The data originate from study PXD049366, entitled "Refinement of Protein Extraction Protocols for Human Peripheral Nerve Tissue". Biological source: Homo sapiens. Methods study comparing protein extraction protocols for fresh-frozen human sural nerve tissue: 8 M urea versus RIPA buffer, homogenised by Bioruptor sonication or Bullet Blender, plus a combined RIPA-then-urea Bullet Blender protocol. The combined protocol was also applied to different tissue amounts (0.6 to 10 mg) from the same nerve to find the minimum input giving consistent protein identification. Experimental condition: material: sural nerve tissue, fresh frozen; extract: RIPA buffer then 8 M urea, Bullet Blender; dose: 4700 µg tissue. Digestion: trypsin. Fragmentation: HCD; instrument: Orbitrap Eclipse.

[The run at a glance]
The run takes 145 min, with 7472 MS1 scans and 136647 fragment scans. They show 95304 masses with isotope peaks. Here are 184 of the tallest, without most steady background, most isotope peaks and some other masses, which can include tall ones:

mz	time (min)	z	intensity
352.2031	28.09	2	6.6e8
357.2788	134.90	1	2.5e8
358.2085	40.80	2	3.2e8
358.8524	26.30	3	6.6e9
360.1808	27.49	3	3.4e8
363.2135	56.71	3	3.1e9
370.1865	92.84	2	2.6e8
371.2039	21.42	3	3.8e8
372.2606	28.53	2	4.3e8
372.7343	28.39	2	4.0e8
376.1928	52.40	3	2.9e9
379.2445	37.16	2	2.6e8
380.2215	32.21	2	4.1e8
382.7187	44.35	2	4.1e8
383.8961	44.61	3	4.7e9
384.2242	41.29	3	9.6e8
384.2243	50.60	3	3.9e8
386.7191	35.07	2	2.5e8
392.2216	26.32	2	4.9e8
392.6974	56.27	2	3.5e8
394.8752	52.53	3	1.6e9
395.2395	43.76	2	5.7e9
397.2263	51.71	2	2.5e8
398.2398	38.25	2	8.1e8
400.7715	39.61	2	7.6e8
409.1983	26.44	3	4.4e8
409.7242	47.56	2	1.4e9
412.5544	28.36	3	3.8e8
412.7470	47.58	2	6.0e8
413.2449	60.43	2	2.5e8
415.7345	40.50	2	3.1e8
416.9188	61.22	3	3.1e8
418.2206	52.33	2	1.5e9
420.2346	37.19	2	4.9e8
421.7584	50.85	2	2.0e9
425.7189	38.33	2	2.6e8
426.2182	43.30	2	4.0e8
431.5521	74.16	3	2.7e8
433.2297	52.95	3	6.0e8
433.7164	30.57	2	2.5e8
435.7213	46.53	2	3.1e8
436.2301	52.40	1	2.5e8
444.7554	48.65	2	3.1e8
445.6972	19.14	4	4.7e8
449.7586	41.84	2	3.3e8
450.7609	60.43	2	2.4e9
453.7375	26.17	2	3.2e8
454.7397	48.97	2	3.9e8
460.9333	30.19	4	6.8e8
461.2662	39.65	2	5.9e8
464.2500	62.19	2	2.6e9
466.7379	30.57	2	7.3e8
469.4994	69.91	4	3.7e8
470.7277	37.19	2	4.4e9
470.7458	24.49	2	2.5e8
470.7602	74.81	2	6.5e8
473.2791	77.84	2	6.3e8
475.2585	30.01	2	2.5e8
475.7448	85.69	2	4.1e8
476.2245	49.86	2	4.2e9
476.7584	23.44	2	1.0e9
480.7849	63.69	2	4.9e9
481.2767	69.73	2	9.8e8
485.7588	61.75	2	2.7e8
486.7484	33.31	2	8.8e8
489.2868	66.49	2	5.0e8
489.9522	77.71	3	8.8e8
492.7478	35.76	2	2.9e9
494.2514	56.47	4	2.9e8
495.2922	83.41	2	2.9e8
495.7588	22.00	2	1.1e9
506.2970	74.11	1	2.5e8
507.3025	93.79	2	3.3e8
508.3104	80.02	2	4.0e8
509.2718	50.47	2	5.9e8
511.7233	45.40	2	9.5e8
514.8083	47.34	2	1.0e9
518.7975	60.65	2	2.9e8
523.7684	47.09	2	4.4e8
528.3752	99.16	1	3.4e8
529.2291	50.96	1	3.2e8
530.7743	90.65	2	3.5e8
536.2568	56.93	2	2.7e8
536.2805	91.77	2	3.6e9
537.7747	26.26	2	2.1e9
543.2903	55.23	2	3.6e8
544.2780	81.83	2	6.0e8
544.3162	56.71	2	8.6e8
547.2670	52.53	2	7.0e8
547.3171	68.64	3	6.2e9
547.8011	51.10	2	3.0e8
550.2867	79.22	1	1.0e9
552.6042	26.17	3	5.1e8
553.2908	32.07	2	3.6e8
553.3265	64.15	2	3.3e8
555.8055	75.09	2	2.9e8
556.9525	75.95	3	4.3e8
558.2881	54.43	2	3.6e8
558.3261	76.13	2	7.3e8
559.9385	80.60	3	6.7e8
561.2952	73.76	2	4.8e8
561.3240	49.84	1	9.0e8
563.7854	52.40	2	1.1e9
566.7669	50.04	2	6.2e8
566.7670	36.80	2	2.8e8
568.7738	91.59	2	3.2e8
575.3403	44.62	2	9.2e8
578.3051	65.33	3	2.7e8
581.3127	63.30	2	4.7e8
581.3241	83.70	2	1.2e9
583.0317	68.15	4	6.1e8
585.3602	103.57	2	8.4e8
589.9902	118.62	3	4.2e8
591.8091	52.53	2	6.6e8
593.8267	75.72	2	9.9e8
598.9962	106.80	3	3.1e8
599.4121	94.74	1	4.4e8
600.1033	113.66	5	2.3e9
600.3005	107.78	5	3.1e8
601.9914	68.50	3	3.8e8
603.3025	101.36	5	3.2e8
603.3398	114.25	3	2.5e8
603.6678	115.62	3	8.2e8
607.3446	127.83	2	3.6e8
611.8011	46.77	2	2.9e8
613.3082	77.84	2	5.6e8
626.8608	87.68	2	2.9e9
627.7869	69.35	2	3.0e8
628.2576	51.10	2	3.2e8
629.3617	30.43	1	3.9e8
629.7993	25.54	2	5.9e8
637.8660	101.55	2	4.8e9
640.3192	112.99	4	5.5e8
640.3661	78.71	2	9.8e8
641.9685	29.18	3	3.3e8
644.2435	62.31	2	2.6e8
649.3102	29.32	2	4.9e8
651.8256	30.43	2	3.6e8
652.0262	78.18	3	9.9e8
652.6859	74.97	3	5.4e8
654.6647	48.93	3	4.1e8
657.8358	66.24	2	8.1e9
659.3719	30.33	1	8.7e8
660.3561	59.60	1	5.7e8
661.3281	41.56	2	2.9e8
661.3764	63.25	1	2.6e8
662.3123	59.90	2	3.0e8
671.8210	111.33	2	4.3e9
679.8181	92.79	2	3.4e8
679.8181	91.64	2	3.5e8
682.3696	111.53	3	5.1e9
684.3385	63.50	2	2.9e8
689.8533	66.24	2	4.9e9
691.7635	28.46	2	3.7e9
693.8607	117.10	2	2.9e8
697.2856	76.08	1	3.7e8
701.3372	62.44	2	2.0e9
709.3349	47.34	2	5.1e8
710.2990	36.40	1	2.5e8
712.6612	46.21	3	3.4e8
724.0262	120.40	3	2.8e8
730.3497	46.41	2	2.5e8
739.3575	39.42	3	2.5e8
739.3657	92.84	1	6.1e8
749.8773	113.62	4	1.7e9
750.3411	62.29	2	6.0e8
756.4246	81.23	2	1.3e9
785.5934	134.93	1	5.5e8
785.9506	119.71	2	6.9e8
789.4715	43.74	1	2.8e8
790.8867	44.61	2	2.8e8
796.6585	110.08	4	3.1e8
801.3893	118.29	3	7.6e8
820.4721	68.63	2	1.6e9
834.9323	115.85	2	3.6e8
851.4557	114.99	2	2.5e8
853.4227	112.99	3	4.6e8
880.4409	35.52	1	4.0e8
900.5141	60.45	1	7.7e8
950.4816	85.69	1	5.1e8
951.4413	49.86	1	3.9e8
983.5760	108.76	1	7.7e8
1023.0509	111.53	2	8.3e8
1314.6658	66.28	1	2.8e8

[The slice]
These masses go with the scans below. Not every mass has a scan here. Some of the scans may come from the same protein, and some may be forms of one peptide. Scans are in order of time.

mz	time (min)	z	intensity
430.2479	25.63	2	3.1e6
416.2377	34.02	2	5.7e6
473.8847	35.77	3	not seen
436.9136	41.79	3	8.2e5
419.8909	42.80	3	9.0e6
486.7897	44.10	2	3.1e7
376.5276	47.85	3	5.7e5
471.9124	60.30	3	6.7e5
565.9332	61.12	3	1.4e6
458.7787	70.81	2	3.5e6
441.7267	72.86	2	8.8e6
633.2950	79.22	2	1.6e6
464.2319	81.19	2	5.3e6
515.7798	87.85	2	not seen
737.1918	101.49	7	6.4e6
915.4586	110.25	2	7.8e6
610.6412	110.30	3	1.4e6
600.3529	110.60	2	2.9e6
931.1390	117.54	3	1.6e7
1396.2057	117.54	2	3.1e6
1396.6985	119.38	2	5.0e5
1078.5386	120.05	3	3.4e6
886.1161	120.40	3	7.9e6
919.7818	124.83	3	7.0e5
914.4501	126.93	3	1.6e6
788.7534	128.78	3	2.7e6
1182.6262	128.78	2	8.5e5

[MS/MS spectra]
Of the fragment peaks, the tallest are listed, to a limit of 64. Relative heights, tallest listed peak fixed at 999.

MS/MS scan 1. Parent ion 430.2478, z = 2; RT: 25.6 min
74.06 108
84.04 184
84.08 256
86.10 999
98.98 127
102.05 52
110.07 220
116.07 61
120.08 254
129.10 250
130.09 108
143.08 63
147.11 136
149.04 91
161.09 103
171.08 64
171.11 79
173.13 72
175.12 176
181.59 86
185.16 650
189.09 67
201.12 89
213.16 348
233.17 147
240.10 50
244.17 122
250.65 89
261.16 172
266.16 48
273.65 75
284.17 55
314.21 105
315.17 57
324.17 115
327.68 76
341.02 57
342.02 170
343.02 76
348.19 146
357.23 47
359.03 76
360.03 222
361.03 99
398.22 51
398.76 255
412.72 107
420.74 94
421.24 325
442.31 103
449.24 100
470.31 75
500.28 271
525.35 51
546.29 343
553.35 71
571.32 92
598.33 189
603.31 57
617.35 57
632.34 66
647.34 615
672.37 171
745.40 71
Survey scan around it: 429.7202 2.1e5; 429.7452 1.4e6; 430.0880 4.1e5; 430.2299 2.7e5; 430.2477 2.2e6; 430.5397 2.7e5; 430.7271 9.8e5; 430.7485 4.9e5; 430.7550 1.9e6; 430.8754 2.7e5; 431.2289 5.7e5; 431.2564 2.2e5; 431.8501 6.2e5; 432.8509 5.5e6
Peak assignments: 147.11: y1, 261.16: y3, 348.19: y4, 449.24: y5, 546.29: y6, 273.65: y6²⁺, 647.34: y7, 324.17: y7²⁺, 213.16: b2, 314.21: b3, 129.10: y1-H2O, 130.09: y1-NH3, 315.17: y7-H2O²⁺, 185.16: a2, 421.24: precursor-H2O²⁺, 161.09: TS-CO internal, 171.08: TS-H2O internal, 173.13: VT-CO internal, 189.09: TS internal, 201.12: VT internal, 74.06: imm. T, 84.08: imm. K-NH3, 86.10: imm. L/I
Proposed sequence: LVTPTSGGK [0.99]

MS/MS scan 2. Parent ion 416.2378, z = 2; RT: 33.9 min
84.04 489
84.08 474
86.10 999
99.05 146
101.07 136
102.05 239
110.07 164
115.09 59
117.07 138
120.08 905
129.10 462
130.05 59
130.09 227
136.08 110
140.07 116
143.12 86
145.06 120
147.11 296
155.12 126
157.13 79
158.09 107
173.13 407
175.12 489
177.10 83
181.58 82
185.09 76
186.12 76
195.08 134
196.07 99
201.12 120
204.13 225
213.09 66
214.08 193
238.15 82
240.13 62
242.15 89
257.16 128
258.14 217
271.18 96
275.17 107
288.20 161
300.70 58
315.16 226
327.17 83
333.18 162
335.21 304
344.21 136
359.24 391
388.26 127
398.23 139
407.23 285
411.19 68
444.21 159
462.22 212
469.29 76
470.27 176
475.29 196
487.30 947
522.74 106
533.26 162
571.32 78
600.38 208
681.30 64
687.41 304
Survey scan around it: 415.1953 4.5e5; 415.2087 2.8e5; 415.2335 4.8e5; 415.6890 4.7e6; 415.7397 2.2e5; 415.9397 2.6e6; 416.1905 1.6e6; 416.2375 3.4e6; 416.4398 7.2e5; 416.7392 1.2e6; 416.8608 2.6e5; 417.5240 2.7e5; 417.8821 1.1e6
Peak assignments: 175.12: y1, 288.20: y2, 359.24: y3, 487.30: y4, 600.38: y5, 300.70: y5²⁺, 687.41: y6, 344.21: y6²⁺, 145.06: b2, 158.09: y1-NH3, 271.18: y2-NH3, 469.29: y4-H2O, 470.27: y4-NH3, 335.21: y6-H2O²⁺, 214.08: b3-H2O, 327.17: b4-H2O, 117.07: a2, 407.23: precursor-H2O²⁺, 84.04: imm. Q-NH3, 86.10: imm. L/I, 101.07: imm. Q
Proposed sequence: GSSIQALR [0.99]

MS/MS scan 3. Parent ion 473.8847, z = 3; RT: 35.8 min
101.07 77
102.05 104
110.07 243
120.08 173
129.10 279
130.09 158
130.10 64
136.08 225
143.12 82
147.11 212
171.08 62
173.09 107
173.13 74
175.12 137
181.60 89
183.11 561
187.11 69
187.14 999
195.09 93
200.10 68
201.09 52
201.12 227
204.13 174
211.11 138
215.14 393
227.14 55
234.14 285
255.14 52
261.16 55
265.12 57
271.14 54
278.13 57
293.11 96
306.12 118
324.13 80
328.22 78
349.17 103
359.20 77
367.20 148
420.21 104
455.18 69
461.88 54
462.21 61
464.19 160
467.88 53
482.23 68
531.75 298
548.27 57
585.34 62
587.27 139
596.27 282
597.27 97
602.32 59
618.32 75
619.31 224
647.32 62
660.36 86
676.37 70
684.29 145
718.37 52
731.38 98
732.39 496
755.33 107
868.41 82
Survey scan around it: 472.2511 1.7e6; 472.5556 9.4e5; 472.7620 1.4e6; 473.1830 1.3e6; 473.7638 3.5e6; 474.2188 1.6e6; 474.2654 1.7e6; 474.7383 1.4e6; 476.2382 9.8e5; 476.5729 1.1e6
Peak assignments: 147.11: y1, 204.13: y2, 367.20: y3, 482.23: y4, 684.29: y6, 755.33: y7, 868.41: y8, 531.75: y10²⁺, 596.27: y11²⁺, 129.10: y1-H2O, 130.09: y1-NH3, 187.11: y2-NH3, 587.27: y11-H2O²⁺, 211.11: b2-H2O, 647.32: b6-H2O, 718.37: b7-H2O, 102.05: a1, 201.12: a2, 467.88: precursor-H2O³⁺, 306.12: EGH-H2O internal, 324.13: EGH internal, 110.07: imm. H, 136.08: imm. Y
Proposed sequence: EVEGHLASDDYGK [0.99]

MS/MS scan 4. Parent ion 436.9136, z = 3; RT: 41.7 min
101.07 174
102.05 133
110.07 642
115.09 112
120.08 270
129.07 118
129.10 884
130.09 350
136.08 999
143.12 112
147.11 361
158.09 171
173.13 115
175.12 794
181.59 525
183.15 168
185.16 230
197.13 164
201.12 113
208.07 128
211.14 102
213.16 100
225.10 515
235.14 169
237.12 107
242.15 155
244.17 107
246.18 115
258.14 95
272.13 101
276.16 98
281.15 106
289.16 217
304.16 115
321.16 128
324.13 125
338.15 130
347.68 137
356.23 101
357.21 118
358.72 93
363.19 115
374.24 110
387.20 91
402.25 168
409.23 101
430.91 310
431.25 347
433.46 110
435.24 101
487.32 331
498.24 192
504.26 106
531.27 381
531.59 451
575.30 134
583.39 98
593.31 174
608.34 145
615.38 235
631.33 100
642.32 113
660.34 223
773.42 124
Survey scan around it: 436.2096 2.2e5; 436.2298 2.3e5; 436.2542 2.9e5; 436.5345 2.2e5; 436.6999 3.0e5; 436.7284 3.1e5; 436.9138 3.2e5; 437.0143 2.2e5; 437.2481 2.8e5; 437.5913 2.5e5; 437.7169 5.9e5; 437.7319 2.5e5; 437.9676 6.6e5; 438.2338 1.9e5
Peak assignments: 147.11: y1, 246.18: y2, 374.24: y3, 487.32: y4, 244.17: y4²⁺, 615.38: y5, 358.72: y6²⁺, 225.10: b2, 435.24: b4, 593.31: b6, 347.68: b7²⁺, 129.10: y1-H2O, 130.09: y1-NH3, 356.23: y3-H2O, 357.21: y3-NH3, 504.26: b5-H2O, 575.30: b6-H2O, 430.91: precursor-H2O³⁺, 101.07: imm. Q, 110.07: imm. H, 431.25: precursor-H2O³⁺ iso1
Proposed sequence: SHPLSATQIQVK [0.99]

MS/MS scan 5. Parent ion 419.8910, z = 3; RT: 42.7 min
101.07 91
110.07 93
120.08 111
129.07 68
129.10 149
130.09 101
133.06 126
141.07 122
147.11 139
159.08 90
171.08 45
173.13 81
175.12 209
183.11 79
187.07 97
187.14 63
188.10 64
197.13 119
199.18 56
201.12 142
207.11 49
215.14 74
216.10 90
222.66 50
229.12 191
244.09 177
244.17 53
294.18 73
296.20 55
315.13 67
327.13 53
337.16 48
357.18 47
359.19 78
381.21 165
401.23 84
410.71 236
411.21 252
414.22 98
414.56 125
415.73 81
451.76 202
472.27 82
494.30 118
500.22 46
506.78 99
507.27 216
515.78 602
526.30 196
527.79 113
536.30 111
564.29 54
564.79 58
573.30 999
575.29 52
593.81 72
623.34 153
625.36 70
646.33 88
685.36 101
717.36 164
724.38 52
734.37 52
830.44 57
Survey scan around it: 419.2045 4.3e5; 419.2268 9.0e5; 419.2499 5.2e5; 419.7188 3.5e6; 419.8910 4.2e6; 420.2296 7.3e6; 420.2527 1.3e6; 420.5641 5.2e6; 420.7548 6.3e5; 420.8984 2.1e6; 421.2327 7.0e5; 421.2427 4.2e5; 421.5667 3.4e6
Peak assignments: 147.11: y1, 381.21: y3, 575.29: y5, 646.33: y6, 717.36: y7, 359.19: y7²⁺, 830.44: y8, 415.73: y8²⁺, 472.27: y9²⁺, 536.30: y10²⁺, 593.81: y11²⁺, 187.07: b2, 315.13: b3, 129.10: y1-H2O, 130.09: y1-NH3, 201.12: y2-NH3, 527.79: y10-NH3²⁺, 159.08: a2, 337.16: AAGH internal, 357.18: DQL internal, 101.07: imm. Q, 110.07: imm. H
Proposed sequence: ADQLIAAGHYAK [0.99]

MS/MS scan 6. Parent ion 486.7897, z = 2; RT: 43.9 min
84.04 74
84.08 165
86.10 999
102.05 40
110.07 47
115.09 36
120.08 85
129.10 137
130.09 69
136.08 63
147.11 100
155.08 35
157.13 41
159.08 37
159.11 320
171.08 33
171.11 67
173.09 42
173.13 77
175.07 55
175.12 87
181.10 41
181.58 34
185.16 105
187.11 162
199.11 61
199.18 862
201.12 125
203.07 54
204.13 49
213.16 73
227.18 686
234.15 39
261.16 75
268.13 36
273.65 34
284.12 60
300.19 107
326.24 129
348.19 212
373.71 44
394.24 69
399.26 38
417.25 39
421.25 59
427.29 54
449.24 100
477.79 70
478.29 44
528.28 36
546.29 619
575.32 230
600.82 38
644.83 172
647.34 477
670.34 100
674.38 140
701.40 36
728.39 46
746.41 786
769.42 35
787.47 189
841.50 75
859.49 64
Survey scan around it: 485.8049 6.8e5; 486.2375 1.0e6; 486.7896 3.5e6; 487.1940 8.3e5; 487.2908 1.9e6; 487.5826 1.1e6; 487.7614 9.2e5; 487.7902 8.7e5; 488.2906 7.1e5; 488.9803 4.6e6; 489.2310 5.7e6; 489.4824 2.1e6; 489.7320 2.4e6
Relative to scan 1, this peptide measures about 113.08 Da heavier. Shared peaks include scan 1's y1, y3, y4, y5, y6, y6²⁺ and y7. Shifted by that mass: scan 1's b2 to 326.24 (b3 here), b3 to 427.29 (b4 here).
Peak assignments: 147.11: y1, 204.13: y2, 261.16: y3, 348.19: y4, 449.24: y5, 546.29: y6, 273.65: y6²⁺, 647.34: y7, 746.41: y8, 373.71: y8²⁺, 859.49: y9, 227.18: b2, 326.24: b3, 427.29: b4, 129.10: y1-H2O, 130.09: y1-NH3, 187.11: y2-NH3, 528.28: y6-H2O, 728.39: y8-H2O, 421.25: y9-H2O²⁺, 199.18: a2, 477.79: precursor-H2O²⁺, 171.11: TP-CO internal, 173.13: VT-CO internal, 181.10: TP-H2O internal, 185.16: LV-CO internal, 199.11: TP internal, 201.12: VT internal, 213.16: LV internal, 84.08: imm. K-NH3, 86.10: imm. L/I
Proposed sequence: LLVTPTSGGK [0.99]

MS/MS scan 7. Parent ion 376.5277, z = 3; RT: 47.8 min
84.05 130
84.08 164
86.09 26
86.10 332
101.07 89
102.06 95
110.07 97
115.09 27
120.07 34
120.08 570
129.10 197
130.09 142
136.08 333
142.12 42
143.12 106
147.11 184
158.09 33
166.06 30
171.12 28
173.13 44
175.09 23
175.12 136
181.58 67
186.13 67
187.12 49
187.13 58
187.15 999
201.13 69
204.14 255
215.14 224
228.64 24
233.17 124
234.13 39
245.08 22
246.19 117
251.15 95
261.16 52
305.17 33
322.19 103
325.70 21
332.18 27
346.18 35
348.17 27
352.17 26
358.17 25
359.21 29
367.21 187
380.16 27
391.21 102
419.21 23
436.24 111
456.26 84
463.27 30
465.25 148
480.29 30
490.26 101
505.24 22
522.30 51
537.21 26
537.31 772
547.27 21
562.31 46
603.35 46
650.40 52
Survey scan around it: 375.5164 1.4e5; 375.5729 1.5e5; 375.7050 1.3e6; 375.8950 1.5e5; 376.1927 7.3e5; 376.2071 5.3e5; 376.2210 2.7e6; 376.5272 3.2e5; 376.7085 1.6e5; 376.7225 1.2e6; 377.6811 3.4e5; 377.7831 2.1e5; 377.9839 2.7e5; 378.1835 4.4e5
Peak assignments: 175.12: y1, 322.19: y2, 436.24: y3, 251.15: b2, 465.25: b4, 562.31: b5, 346.18: b6²⁺, 158.09: y1-NH3, 305.17: y2-NH3, 419.21: y3-NH3, 547.27: y4-H2O, 352.17: HVD internal, 84.05: imm. E-H2O, 86.10: imm. L/I, 102.06: imm. E, 110.07: imm. H, 120.08: imm. F
Proposed sequence: LHVDPENFR at M+1 [0.85]
Likely co-fragmented peptide: TLGLYGK (2+), giving 147.11: y1, 204.14: y2, 215.14: b2, 367.21: y3, 480.29: y4, 537.31: y5, 650.40: y6

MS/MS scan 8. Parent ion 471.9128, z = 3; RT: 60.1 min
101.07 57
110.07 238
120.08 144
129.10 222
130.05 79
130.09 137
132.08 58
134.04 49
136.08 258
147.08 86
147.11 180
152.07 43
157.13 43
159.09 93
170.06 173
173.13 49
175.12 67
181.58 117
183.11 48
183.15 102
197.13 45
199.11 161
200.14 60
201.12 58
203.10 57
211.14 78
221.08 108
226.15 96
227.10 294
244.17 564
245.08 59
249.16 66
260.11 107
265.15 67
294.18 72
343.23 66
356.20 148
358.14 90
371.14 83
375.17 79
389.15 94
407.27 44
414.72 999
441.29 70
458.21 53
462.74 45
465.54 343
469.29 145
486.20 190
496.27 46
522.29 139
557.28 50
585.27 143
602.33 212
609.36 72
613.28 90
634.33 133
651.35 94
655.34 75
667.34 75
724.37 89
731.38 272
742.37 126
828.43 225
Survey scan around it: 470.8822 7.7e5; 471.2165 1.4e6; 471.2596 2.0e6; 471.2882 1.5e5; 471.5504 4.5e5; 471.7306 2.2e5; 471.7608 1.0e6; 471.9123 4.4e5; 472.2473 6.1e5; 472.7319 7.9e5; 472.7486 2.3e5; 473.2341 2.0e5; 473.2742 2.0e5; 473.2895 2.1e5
Peak assignments: 147.08: y1, 356.20: b3, 469.29: b4, 634.33: b11²⁺, 130.05: y1-NH3, 585.27: y10-NH3²⁺, 724.37: b7-H2O, 441.29: a4, 101.07: imm. Q, 110.07: imm. H, 120.08: imm. F
Proposed sequence: RAQLADSFHLQQ [0.35]

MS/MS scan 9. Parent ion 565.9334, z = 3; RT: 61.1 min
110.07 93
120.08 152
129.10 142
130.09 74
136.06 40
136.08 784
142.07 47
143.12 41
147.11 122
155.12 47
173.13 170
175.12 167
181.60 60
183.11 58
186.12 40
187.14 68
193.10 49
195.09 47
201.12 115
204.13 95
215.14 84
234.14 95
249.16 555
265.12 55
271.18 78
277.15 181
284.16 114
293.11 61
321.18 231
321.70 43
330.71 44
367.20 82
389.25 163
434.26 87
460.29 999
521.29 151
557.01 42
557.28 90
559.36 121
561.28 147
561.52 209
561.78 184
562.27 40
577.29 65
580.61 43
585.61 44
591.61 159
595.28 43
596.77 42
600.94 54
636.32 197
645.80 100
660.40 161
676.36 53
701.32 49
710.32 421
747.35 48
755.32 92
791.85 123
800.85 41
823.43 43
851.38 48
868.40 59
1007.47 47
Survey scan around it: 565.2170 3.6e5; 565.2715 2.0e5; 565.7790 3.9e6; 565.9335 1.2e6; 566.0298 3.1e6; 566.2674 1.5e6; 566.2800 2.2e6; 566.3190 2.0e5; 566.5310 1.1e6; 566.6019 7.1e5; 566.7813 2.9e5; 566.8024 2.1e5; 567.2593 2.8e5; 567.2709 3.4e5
Against scan 3, the neutral mass is about 276.15 Da heavier. Shared peaks include scan 3's y1, y2, y3, y7 and y8.
Peak assignments: 147.11: y1, 204.13: y2, 367.20: y3, 755.32: y7, 868.40: y8, 645.80: y12²⁺, 710.32: y13²⁺, 791.85: y14²⁺, 277.15: b2, 129.10: y1-H2O, 130.09: y1-NH3, 186.12: y2-H2O, 851.38: y8-NH3, 701.32: y13-H2O²⁺, 249.16: a2, 110.07: imm. H, 136.08: imm. Y
Proposed sequence: LYEVEGHLASDDYGK [0.99]

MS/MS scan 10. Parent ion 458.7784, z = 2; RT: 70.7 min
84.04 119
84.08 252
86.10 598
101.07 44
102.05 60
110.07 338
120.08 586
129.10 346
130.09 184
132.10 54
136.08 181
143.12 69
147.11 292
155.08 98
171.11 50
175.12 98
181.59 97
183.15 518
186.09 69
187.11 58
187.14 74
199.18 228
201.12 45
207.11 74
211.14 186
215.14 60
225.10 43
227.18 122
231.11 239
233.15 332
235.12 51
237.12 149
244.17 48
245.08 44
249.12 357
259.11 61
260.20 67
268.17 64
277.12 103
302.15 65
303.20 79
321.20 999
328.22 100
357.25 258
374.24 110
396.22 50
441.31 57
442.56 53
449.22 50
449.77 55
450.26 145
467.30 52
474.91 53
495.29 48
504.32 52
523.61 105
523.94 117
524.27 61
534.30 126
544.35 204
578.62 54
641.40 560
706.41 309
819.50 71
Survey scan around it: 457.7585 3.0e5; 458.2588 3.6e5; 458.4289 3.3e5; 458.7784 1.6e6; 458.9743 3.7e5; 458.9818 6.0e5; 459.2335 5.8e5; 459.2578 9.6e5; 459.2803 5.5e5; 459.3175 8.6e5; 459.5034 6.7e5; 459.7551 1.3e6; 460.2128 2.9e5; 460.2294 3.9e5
Peak assignments: 147.11: y1, 260.20: y2, 357.25: y3, 504.32: y4, 706.41: y6, 819.50: y7, 211.14: b2, 129.10: y1-H2O, 130.09: y1-NH3, 183.15: a2, 449.77: precursor-H2O²⁺, 84.08: imm. K-NH3, 86.10: imm. L/I, 120.08: imm. F
Proposed sequence: PITTFPLK [0.99]

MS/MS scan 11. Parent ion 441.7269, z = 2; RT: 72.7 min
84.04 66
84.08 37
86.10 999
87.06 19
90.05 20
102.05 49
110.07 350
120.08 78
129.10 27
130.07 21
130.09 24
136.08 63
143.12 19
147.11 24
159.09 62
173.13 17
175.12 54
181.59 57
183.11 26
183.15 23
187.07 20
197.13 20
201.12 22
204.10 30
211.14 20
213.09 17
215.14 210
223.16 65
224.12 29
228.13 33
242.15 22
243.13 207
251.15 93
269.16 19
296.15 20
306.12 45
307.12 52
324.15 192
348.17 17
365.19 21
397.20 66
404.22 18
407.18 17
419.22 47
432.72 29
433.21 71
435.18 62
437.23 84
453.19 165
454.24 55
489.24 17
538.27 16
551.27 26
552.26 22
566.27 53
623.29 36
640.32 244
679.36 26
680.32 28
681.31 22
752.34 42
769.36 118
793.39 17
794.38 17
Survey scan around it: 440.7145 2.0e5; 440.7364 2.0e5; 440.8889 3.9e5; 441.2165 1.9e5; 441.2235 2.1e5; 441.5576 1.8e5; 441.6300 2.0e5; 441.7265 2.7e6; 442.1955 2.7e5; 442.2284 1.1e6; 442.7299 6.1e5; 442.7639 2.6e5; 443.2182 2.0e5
Peak assignments: 90.05: y1, 204.10: y2, 454.24: y4, 640.32: y5, 769.36: y6, 243.13: b2, 566.27: b4, 679.36: b5, 793.39: b6, 397.20: b6²⁺, 187.07: y2-NH3, 623.29: y5-NH3, 752.34: y6-NH3, 215.14: a2, 432.72: precursor-H2O²⁺, 433.21: precursor-NH3²⁺, 223.16: HL-CO internal, 228.13: LN internal, 251.15: HL internal, 296.15: WH-CO internal, 324.15: WH internal, 365.19: HLN internal, 435.18: EWH-H2O internal, 437.23: WHL internal, 453.19: EWH internal, 551.27: WHLN internal, 84.04: imm. E-H2O, 86.10: imm. L/I, 87.06: imm. N, 102.05: imm. E, 110.07: imm. H, 159.09: imm. W
Proposed sequence: IEWHLNA [0.98]

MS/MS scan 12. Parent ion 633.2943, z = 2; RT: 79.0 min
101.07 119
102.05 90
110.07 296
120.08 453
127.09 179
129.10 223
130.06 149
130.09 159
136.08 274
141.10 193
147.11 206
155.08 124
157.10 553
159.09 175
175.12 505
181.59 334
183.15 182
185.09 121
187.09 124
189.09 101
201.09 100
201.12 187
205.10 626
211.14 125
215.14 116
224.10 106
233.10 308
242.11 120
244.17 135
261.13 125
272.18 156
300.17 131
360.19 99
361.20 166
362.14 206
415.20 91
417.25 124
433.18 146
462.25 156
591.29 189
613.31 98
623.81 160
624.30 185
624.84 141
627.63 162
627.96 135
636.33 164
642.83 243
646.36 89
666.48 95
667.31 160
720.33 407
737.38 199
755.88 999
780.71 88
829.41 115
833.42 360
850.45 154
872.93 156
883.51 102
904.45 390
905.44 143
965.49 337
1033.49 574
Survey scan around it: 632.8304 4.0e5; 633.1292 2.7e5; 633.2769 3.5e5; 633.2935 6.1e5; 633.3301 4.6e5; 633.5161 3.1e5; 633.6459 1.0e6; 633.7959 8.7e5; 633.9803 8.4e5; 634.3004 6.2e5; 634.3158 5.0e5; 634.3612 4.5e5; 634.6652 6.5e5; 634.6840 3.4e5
Peak assignments: 175.12: y1, 361.20: y2, 462.25: y3, 591.29: y4, 720.33: y5, 833.42: y6, 904.45: y7, 1033.49: y8, 233.10: b2, 362.14: b3, 433.18: b4, 205.10: a2, 624.30: precursor-H2O²⁺, 102.05: imm. E, 159.09: imm. W
Proposed sequence: TMEALEETWR [0.99]

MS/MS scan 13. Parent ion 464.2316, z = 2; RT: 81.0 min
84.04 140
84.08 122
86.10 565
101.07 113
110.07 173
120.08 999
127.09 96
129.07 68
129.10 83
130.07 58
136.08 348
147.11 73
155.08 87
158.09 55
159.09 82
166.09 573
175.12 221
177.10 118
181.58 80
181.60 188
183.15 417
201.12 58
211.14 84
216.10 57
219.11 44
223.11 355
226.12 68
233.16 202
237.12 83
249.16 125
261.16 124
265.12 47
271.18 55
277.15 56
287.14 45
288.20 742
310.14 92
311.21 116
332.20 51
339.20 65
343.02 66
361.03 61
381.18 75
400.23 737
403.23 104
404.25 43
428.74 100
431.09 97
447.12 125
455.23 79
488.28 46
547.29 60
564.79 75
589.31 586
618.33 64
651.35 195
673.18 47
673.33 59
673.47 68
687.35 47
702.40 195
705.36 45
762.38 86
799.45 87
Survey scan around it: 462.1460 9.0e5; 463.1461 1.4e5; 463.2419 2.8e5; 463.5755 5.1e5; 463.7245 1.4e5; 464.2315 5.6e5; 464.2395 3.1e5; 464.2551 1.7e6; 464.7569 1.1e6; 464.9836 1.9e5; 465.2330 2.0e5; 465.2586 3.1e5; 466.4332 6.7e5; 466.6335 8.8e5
Peak assignments: 166.09: y1, 223.11: y2, 310.14: y3, 381.18: y4, 261.16: b2, 332.20: b3, 547.29: b5, 618.33: b6, 705.36: b7, 762.38: b8, 687.35: b7-H2O, 233.16: a2, 455.23: precursor-H2O²⁺, 216.10: ASG internal, 287.14: ASQ internal, 84.04: imm. Q-NH3, 86.10: imm. L/I, 101.07: imm. Q, 120.08: imm. F
Proposed sequence: IFASQASGF [0.99]

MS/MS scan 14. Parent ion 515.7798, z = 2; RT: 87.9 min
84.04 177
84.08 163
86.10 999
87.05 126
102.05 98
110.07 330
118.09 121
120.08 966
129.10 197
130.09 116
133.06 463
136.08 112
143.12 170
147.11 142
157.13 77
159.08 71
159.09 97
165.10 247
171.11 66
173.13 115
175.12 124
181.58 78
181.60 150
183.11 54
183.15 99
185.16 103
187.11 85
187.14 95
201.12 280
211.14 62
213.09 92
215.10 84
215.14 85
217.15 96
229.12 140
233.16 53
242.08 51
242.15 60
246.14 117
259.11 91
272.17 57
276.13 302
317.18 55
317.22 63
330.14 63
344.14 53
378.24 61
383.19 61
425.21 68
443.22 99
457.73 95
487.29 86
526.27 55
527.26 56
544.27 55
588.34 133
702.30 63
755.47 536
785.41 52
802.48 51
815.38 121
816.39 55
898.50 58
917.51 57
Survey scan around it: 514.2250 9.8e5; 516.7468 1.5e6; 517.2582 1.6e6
Peak assignments: 133.06: y1, 246.14: y2, 317.18: y3, 487.29: y5, 588.34: y6, 330.14: b4, 443.22: b5, 544.27: b6, 785.41: b9, 898.50: b10, 229.12: y2-NH3, 425.21: b5-H2O, 526.27: b6-H2O, 87.05: a2, 242.15: GLA internal, 86.10: imm. L/I
Proposed sequence: GGNTLTGLALN [0.99]

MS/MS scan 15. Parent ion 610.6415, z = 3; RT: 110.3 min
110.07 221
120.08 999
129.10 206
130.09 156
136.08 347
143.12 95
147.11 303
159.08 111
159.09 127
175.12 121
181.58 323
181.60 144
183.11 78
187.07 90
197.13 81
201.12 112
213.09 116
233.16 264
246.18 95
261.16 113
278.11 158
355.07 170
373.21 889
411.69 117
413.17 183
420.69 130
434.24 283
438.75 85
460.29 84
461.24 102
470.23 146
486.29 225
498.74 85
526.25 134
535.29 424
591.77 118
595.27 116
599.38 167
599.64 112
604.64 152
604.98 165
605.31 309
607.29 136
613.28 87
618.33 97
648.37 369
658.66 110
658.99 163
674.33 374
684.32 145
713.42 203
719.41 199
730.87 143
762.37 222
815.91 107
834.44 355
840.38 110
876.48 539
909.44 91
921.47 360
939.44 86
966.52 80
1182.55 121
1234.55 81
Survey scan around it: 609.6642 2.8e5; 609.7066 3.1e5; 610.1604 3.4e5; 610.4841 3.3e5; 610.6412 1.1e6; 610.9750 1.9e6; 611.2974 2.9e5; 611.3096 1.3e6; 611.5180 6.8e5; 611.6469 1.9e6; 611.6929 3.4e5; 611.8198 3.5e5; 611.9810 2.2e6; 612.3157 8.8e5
Against scan 13, this peptide measures about 902.45 Da heavier. Recurring here: scan 13's b2, b6 and b8.
Peak assignments: 147.11: y1, 246.18: y2, 434.24: y4, 535.29: y5, 648.37: y6, 719.41: y7, 834.44: y8, 921.47: y9, 461.24: y9²⁺, 261.16: b2, 618.33: b6, 762.37: b8, 909.44: b9, 1182.55: b12, 129.10: y1-H2O, 130.09: y1-NH3, 526.25: y10-NH3²⁺, 233.16: a2, 604.64: precursor-H2O³⁺, 120.08: imm. F
Proposed sequence: IFASQASGFSDALTGMVK [0.99]

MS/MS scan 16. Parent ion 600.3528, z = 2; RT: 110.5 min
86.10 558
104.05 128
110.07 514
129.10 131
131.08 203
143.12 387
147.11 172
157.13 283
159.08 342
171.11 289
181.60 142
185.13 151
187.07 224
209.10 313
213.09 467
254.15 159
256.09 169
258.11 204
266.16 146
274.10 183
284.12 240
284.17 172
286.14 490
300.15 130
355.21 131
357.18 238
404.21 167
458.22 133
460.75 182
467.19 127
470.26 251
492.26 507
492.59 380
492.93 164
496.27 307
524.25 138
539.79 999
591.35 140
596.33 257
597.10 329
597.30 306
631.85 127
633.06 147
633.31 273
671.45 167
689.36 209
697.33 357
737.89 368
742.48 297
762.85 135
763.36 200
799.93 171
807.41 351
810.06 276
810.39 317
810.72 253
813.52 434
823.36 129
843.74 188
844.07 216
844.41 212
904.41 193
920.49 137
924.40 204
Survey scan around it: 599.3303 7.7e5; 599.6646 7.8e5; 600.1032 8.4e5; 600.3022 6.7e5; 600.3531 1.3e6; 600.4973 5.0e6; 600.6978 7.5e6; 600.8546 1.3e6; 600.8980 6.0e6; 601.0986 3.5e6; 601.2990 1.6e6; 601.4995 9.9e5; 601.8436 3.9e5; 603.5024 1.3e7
Peak assignments: 147.11: y1, 671.45: y6, 742.48: y7, 813.52: y8, 274.10: b3, 458.22: b5, 129.10: y1-H2O, 256.09: b3-H2O, 810.39: b9-NH3, 591.35: precursor-H2O²⁺, 86.10: imm. L/I
Proposed sequence: GDTLAAIQGLLK [0.75]

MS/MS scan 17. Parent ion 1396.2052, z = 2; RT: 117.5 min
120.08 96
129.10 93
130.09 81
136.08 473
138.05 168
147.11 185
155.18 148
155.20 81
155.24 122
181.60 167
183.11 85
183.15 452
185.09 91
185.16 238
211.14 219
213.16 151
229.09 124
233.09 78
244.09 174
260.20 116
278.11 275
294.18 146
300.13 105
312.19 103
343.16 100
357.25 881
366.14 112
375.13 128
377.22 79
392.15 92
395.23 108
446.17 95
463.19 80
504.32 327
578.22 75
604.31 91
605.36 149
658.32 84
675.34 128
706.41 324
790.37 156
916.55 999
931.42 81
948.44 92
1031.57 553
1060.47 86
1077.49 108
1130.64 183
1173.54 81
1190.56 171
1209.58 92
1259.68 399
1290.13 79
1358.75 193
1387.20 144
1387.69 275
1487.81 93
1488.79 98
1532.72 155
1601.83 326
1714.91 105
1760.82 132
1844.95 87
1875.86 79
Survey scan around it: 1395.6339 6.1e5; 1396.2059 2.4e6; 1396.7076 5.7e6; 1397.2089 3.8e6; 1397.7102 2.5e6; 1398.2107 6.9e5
Compared with scan 10, this peptide measures about 1874.85 Da heavier. The peaks in common include scan 10's y1, y2, y3, y4 and y6.
Peak assignments: 147.11: y1, 260.20: y2, 357.25: y3, 504.32: y4, 605.36: y5, 706.41: y6, 916.55: y8, 1031.57: y9, 1130.64: y10, 1259.68: y11, 1358.75: y12, 1487.81: y13, 1601.83: y14, 1714.91: y15, 1290.13: y23²⁺, 213.16: b2, 604.31: b5, 675.34: b6, 790.37: b7, 948.44: b9, 1077.49: b10, 1190.56: b11, 1532.72: b14, 1760.82: b16, 1875.86: b17, 129.10: y1-H2O, 130.09: y1-NH3, 658.32: b6-NH3, 931.42: b9-NH3, 1060.47: b10-NH3, 1173.54: b11-NH3, 185.16: a2, 1387.20: precursor-H2O²⁺, 1387.69: precursor-NH3²⁺, 183.15: PI-CO internal, 211.14: PI internal, 229.09: NN internal, 244.09: NE internal, 278.11: YN internal, 294.18: PIT-H2O internal, 300.13: NNA internal, 312.19: PIT internal, 343.16: NEV internal, 392.15: YNN internal, 463.19: YNNA internal, 120.08: imm. F, 136.08: imm. Y
Proposed sequence: IVYNNADGTEINEVEVDPITTFPLK [0.99]

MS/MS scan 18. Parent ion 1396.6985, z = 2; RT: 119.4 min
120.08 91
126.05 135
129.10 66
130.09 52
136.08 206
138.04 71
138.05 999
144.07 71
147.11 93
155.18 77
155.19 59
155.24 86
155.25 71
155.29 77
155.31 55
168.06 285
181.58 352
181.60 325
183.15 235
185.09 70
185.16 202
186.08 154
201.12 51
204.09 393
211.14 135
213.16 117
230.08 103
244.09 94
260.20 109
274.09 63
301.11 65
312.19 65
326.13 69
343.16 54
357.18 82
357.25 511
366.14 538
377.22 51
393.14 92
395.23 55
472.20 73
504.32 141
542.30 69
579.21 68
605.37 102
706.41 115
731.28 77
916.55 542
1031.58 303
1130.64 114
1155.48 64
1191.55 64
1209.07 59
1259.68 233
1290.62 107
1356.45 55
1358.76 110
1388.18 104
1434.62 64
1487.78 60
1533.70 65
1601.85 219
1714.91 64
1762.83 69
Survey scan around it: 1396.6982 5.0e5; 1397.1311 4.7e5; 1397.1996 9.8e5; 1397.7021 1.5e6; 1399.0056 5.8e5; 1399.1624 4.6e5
Compared with scan 17, this peptide measures about 0.99 Da heavier. The peaks in common include scan 17's y8, y9, y10, y11, y12, y13, y14 and y15. Moved by the same mass, divided by the ion's charge: scan 17's b11 to 1191.55, b14 to 1533.70, y23²⁺ to 1290.62.
Peak assignments: 147.11: y1, 260.20: y2, 357.25: y3, 504.32: y4, 605.37: y5, 706.41: y6, 916.55: y8, 1031.58: y9, 1130.64: y10, 1259.68: y11, 1358.76: y12, 1487.78: y13, 1601.85: y14, 1714.91: y15, 1209.07: y22²⁺, 1290.62: y23²⁺, 213.16: b2, 1191.55: b11, 1434.62: b13, 1533.70: b14, 129.10: y1-H2O, 130.09: y1-NH3, 185.16: a2, 1388.18: precursor-NH3²⁺, 183.15: PI-CO internal, 211.14: PI internal, 230.08: NN[Deamidated] internal, 244.09: NE internal, 301.11: NN[Deamidated]A internal, 312.19: PIT internal, 343.16: NEV internal, 357.18: EIN internal, 393.14: YNN[Deamidated] internal, 472.20: NEVE internal, 120.08: imm. F, 136.08: imm. Y
Proposed sequence: IVYNN[Deamidated]ADGTEINEVEVDPITTFPLK [0.50]; or IVYN[Deamidated]NADGTEINEVEVDPITTFPLK [0.40]
The fragments leave the site open.

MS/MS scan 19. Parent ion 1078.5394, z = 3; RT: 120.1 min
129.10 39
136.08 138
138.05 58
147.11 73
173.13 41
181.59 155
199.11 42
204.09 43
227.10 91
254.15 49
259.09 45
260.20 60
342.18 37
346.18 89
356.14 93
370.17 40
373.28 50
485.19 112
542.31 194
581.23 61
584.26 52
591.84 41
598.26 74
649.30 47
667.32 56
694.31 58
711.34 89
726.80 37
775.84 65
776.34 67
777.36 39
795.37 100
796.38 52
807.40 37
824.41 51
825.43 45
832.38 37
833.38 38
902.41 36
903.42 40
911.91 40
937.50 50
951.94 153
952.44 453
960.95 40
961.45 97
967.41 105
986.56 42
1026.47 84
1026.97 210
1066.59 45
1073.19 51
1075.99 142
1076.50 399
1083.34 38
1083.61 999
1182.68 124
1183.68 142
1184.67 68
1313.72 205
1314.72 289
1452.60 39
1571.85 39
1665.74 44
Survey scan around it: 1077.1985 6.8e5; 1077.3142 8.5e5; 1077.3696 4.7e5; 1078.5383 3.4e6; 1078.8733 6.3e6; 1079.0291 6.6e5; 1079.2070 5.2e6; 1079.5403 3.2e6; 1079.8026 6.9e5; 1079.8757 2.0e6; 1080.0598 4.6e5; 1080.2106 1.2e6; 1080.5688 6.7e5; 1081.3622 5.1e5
Peak assignments: 147.11: y1, 260.20: y2, 373.28: y3, 986.56: y9, 1083.61: y10, 542.31: y10²⁺, 1182.68: y11, 591.84: y11²⁺, 1313.72: y12, 667.32: b6, 795.37: b7, 967.41: b9, 129.10: y1-H2O, 1066.59: y10-NH3, 346.18: b3-H2O, 649.30: b6-H2O, 777.36: b7-H2O, 173.13: a2, 254.15: VPG internal, 342.18: NNL internal, 356.14: PEE internal, 370.17: PGSQ internal, 485.19: PEEE internal, 584.26: PEEEV internal, 598.26: PGSQNN internal, 136.08: imm. Y, 1183.68: y11 iso1, 1314.72: y12 iso1
Proposed sequence: VTYMTAQGDPEEEVIGTVMVPGSQNNLLLK [0.90]

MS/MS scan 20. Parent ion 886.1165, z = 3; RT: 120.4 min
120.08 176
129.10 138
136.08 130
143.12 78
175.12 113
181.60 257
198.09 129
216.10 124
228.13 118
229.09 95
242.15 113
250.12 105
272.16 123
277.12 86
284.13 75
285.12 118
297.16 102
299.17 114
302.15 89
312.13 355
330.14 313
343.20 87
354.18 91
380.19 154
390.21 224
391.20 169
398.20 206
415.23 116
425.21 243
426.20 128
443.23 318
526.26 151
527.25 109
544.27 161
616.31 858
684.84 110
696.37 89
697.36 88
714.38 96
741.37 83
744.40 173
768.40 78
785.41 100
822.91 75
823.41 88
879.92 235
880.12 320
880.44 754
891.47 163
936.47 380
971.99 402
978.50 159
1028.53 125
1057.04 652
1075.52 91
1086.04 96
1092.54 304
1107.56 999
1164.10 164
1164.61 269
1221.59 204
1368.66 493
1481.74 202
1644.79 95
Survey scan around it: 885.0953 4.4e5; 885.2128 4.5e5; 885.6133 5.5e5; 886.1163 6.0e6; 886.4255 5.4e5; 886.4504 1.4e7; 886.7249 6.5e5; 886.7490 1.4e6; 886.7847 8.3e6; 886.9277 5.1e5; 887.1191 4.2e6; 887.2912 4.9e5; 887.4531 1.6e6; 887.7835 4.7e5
Relative to scan 14, the neutral mass is about 1625.78 Da heavier. Shared peaks include scan 14's b4, b5, b6 and b9.
Peak assignments: 175.12: y1, 390.21: y4, 616.31: y6, 744.40: y7, 891.47: y8, 978.50: y9, 1092.54: y10, 1221.59: y11, 1368.66: y12, 684.84: y12²⁺, 1481.74: y13, 741.37: y13²⁺, 1644.79: y14, 822.91: y14²⁺, 879.92: y15²⁺, 936.47: y16²⁺, 971.99: y17²⁺, 1028.53: y18²⁺, 1057.04: y19²⁺, 1107.56: y20²⁺, 1164.10: y21²⁺, 229.09: b3, 330.14: b4, 443.23: b5, 544.27: b6, 714.38: b8, 785.41: b9, 302.15: y3-NH3, 1075.52: y10-NH3, 312.13: b4-H2O, 425.21: b5-H2O, 426.20: b5-NH3, 526.26: b6-H2O, 527.25: b6-NH3, 696.37: b8-H2O, 697.36: b8-NH3, 768.40: b9-NH3, 415.23: a5, 880.12: precursor-H2O³⁺, 880.44: precursor-NH3³⁺, 198.09: NT-H2O internal, 216.10: NT internal, 228.13: LN internal, 242.15: GLA internal, 272.16: LTG internal, 277.12: FE internal, 299.17: ALN internal, 343.20: TGLA internal, 120.08: imm. F, 136.08: imm. Y, 823.41: y14²⁺ iso1, 1164.61: y21²⁺ iso1
Proposed sequence: GGNTLTGLALNYIFENSFKPEAGSR [0.99]

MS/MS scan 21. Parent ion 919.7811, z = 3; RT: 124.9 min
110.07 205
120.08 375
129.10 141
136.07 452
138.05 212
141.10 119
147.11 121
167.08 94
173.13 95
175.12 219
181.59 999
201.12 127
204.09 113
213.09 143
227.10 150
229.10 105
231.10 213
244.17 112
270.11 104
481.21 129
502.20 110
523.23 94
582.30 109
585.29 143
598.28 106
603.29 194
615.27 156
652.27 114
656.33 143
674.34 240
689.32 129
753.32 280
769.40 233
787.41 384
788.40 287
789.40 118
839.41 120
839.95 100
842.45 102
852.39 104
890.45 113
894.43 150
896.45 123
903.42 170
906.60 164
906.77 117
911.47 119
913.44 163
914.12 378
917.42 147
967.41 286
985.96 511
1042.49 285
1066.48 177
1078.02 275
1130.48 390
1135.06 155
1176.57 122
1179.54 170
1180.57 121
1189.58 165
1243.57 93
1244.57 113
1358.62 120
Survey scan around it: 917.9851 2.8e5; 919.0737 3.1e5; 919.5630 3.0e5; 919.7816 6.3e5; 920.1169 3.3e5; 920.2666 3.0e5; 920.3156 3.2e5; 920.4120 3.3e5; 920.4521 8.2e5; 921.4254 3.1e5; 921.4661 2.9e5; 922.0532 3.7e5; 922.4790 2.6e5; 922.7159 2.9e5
Peak assignments: 175.12: y1, 523.23: y4, 652.27: y5, 753.32: y6, 852.39: y7, 967.41: y8, 1130.48: y9, 1243.57: y10, 985.96: y17²⁺, 1042.49: y18²⁺, 1078.02: y19²⁺, 603.29: b6, 674.34: b7, 787.41: b8, 689.32: y6-CH4SO, 1066.48: y9-CH4SO, 1176.57: y21-NH3²⁺, 270.11: b3-H2O, 585.29: b6-H2O, 656.33: b7-H2O, 769.40: b8-H2O, 914.12: precursor-NH3³⁺, 173.13: VT-CO internal, 201.12: VT internal, 213.09: TE-H2O internal, 229.10: PM internal, 231.10: TE internal, 502.20: PMASD internal, 615.27: PMASDL internal, 136.07: imm. Y, 1244.57: y10 iso1
Proposed sequence: GTETTLALPMASDLLLYDVTENSM[Oxidation]R [0.90]

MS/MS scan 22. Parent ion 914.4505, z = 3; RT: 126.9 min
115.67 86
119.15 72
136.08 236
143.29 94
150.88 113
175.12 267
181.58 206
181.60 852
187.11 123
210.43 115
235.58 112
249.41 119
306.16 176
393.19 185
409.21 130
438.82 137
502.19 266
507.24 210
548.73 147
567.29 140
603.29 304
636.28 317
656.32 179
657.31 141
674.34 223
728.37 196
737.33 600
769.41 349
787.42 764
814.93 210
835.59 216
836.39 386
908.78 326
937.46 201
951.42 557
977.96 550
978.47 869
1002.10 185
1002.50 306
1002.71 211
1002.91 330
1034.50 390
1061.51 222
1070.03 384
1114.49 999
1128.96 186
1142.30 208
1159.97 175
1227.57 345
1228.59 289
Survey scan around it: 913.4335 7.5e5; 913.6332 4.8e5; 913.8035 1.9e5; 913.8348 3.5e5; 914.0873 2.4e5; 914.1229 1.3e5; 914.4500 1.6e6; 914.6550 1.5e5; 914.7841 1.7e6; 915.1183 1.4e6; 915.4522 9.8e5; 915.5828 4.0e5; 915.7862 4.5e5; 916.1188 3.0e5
Against scan 21, this peptide measures about 15.99 Da lighter. Recurring here: that scan's b6, b7, b8 and y1. Moved by the same mass: that scan's y4 to 507.24, y5 to 636.28, y6 to 737.33, y7 to 836.39, y8 to 951.42.
Peak assignments: 175.12: y1, 306.16: y2, 393.19: y3, 507.24: y4, 636.28: y5, 737.33: y6, 836.39: y7, 951.42: y8, 1114.49: y9, 1227.57: y10, 977.96: y17²⁺, 1034.50: y18²⁺, 1070.03: y19²⁺, 603.29: b6, 674.34: b7, 787.42: b8, 548.73: y9-H2O²⁺, 1061.51: y19-NH3²⁺, 656.32: b7-H2O, 769.41: b8-H2O, 908.78: precursor-NH3³⁺, 502.19: PMASD internal, 136.08: imm. Y, 978.47: y17²⁺ iso1
Proposed sequence: GTETTLALPMASDLLLYDVTENSMR [0.99]

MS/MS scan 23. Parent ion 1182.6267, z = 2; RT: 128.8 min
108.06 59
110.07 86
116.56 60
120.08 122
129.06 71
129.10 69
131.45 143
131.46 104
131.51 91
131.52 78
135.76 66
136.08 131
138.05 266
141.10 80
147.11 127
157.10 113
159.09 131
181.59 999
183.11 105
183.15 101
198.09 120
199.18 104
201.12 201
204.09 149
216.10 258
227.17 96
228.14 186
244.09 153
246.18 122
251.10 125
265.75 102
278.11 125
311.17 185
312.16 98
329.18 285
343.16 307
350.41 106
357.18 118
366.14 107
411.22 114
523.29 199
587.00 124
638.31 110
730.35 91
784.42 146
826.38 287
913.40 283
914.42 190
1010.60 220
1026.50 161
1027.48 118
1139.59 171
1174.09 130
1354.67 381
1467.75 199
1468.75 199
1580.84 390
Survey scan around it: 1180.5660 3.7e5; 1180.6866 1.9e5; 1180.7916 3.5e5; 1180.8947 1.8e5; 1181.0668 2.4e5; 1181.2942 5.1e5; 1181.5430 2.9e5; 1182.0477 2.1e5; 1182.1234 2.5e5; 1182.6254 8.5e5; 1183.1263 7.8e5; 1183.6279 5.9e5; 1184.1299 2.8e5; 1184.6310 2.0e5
Peak assignments: 147.11: y1, 246.18: y2, 523.29: y4, 638.31: y5, 826.38: y7, 913.40: y8, 1026.50: y9, 1139.59: y10, 1354.67: y12, 1467.75: y13, 1580.84: y14, 157.10: b2, 228.14: b3, 343.16: b4, 784.42: b8, 1010.60: b10, 129.10: a2, 1174.09: precursor-NH3²⁺, 244.09: GAD internal, 311.17: INT-H2O internal, 329.18: INT internal, 357.18: GADI internal, 136.08: imm. Y, 1468.75: y13 iso1
Proposed sequence: VGADINTILITNLLSGMDYNVK [0.99]

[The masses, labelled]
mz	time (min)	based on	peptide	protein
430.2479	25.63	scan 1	LVTPTSGGK	COL14A1
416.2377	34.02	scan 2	GSSIQALR	SPTAN1
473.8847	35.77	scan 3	EVEGHLASDDYGK	SPTAN1
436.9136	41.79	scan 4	SHPLSATQIQVK	SPTAN1
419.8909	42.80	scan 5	ADQLIAAGHYAK	SPTAN1
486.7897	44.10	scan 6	LLVTPTSGGK	COL14A1
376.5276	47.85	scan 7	LHVDPENFR at M+1	HBB (or a close relative)
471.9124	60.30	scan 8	RAQLADSFHLQQ (only a guess)	SPTAN1, if the peptide is right
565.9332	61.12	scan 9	LYEVEGHLASDDYGK	SPTAN1
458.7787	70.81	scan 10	PITTFPLK	COL14A1
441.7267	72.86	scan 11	IEWHLNA	COL14A1
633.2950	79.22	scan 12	TMEALEETWR	SPTAN1
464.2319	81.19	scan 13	IFASQASGF	COL14A1
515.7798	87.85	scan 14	GGNTLTGLALN	COL14A1
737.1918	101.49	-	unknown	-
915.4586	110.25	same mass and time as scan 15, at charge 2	IFASQASGFSDALTGMVK	COL14A1
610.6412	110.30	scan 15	IFASQASGFSDALTGMVK	COL14A1
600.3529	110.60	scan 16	GDTLAAIQGLLK (uncertain)	SPTAN1, if the peptide is right
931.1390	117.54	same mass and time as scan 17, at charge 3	IVYNNADGTEINEVEVDPITTFPLK	COL14A1
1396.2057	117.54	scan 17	IVYNNADGTEINEVEVDPITTFPLK	COL14A1
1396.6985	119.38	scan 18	IVYNN[Deamidated]ADGTEINEVEVDPITTFPLK (site uncertain)	COL14A1
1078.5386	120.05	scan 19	VTYMTAQGDPEEEVIGTVMVPGSQNNLLLK	COL14A1
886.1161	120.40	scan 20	GGNTLTGLALNYIFENSFKPEAGSR	COL14A1
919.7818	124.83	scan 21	GTETTLALPMASDLLLYDVTENSM[Oxidation]R	COL14A1
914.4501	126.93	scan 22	GTETTLALPMASDLLLYDVTENSMR	COL14A1
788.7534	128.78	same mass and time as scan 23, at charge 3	VGADINTILITNLLSGMDYNVK	COL14A1
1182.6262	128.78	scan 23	VGADINTILITNLLSGMDYNVK	COL14A1

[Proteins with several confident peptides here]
- Scans 1, 6, 10, 11, 13, 14, 15, 17, 18, 19, 20, 21, 22 and 23: 12 peptides of Collagen alpha-1(XIV) chain (COL14A1, Q05707). These scans cover residues 62-71, 208-214, 232-256, 436-460, 567-591, 767-796 and 877-916 of its 1796 residues.
- Scans 2, 3, 4, 5, 9 and 12: 6 peptides of Spectrin alpha chain, non-erythrocytic 1 (SPTAN1, Q13813). These scans cover residues 324-335, 694-708, 943-950, 1508-1519 and 2171-2180 of its 2472 residues. Scans 8 and 16 may belong here too.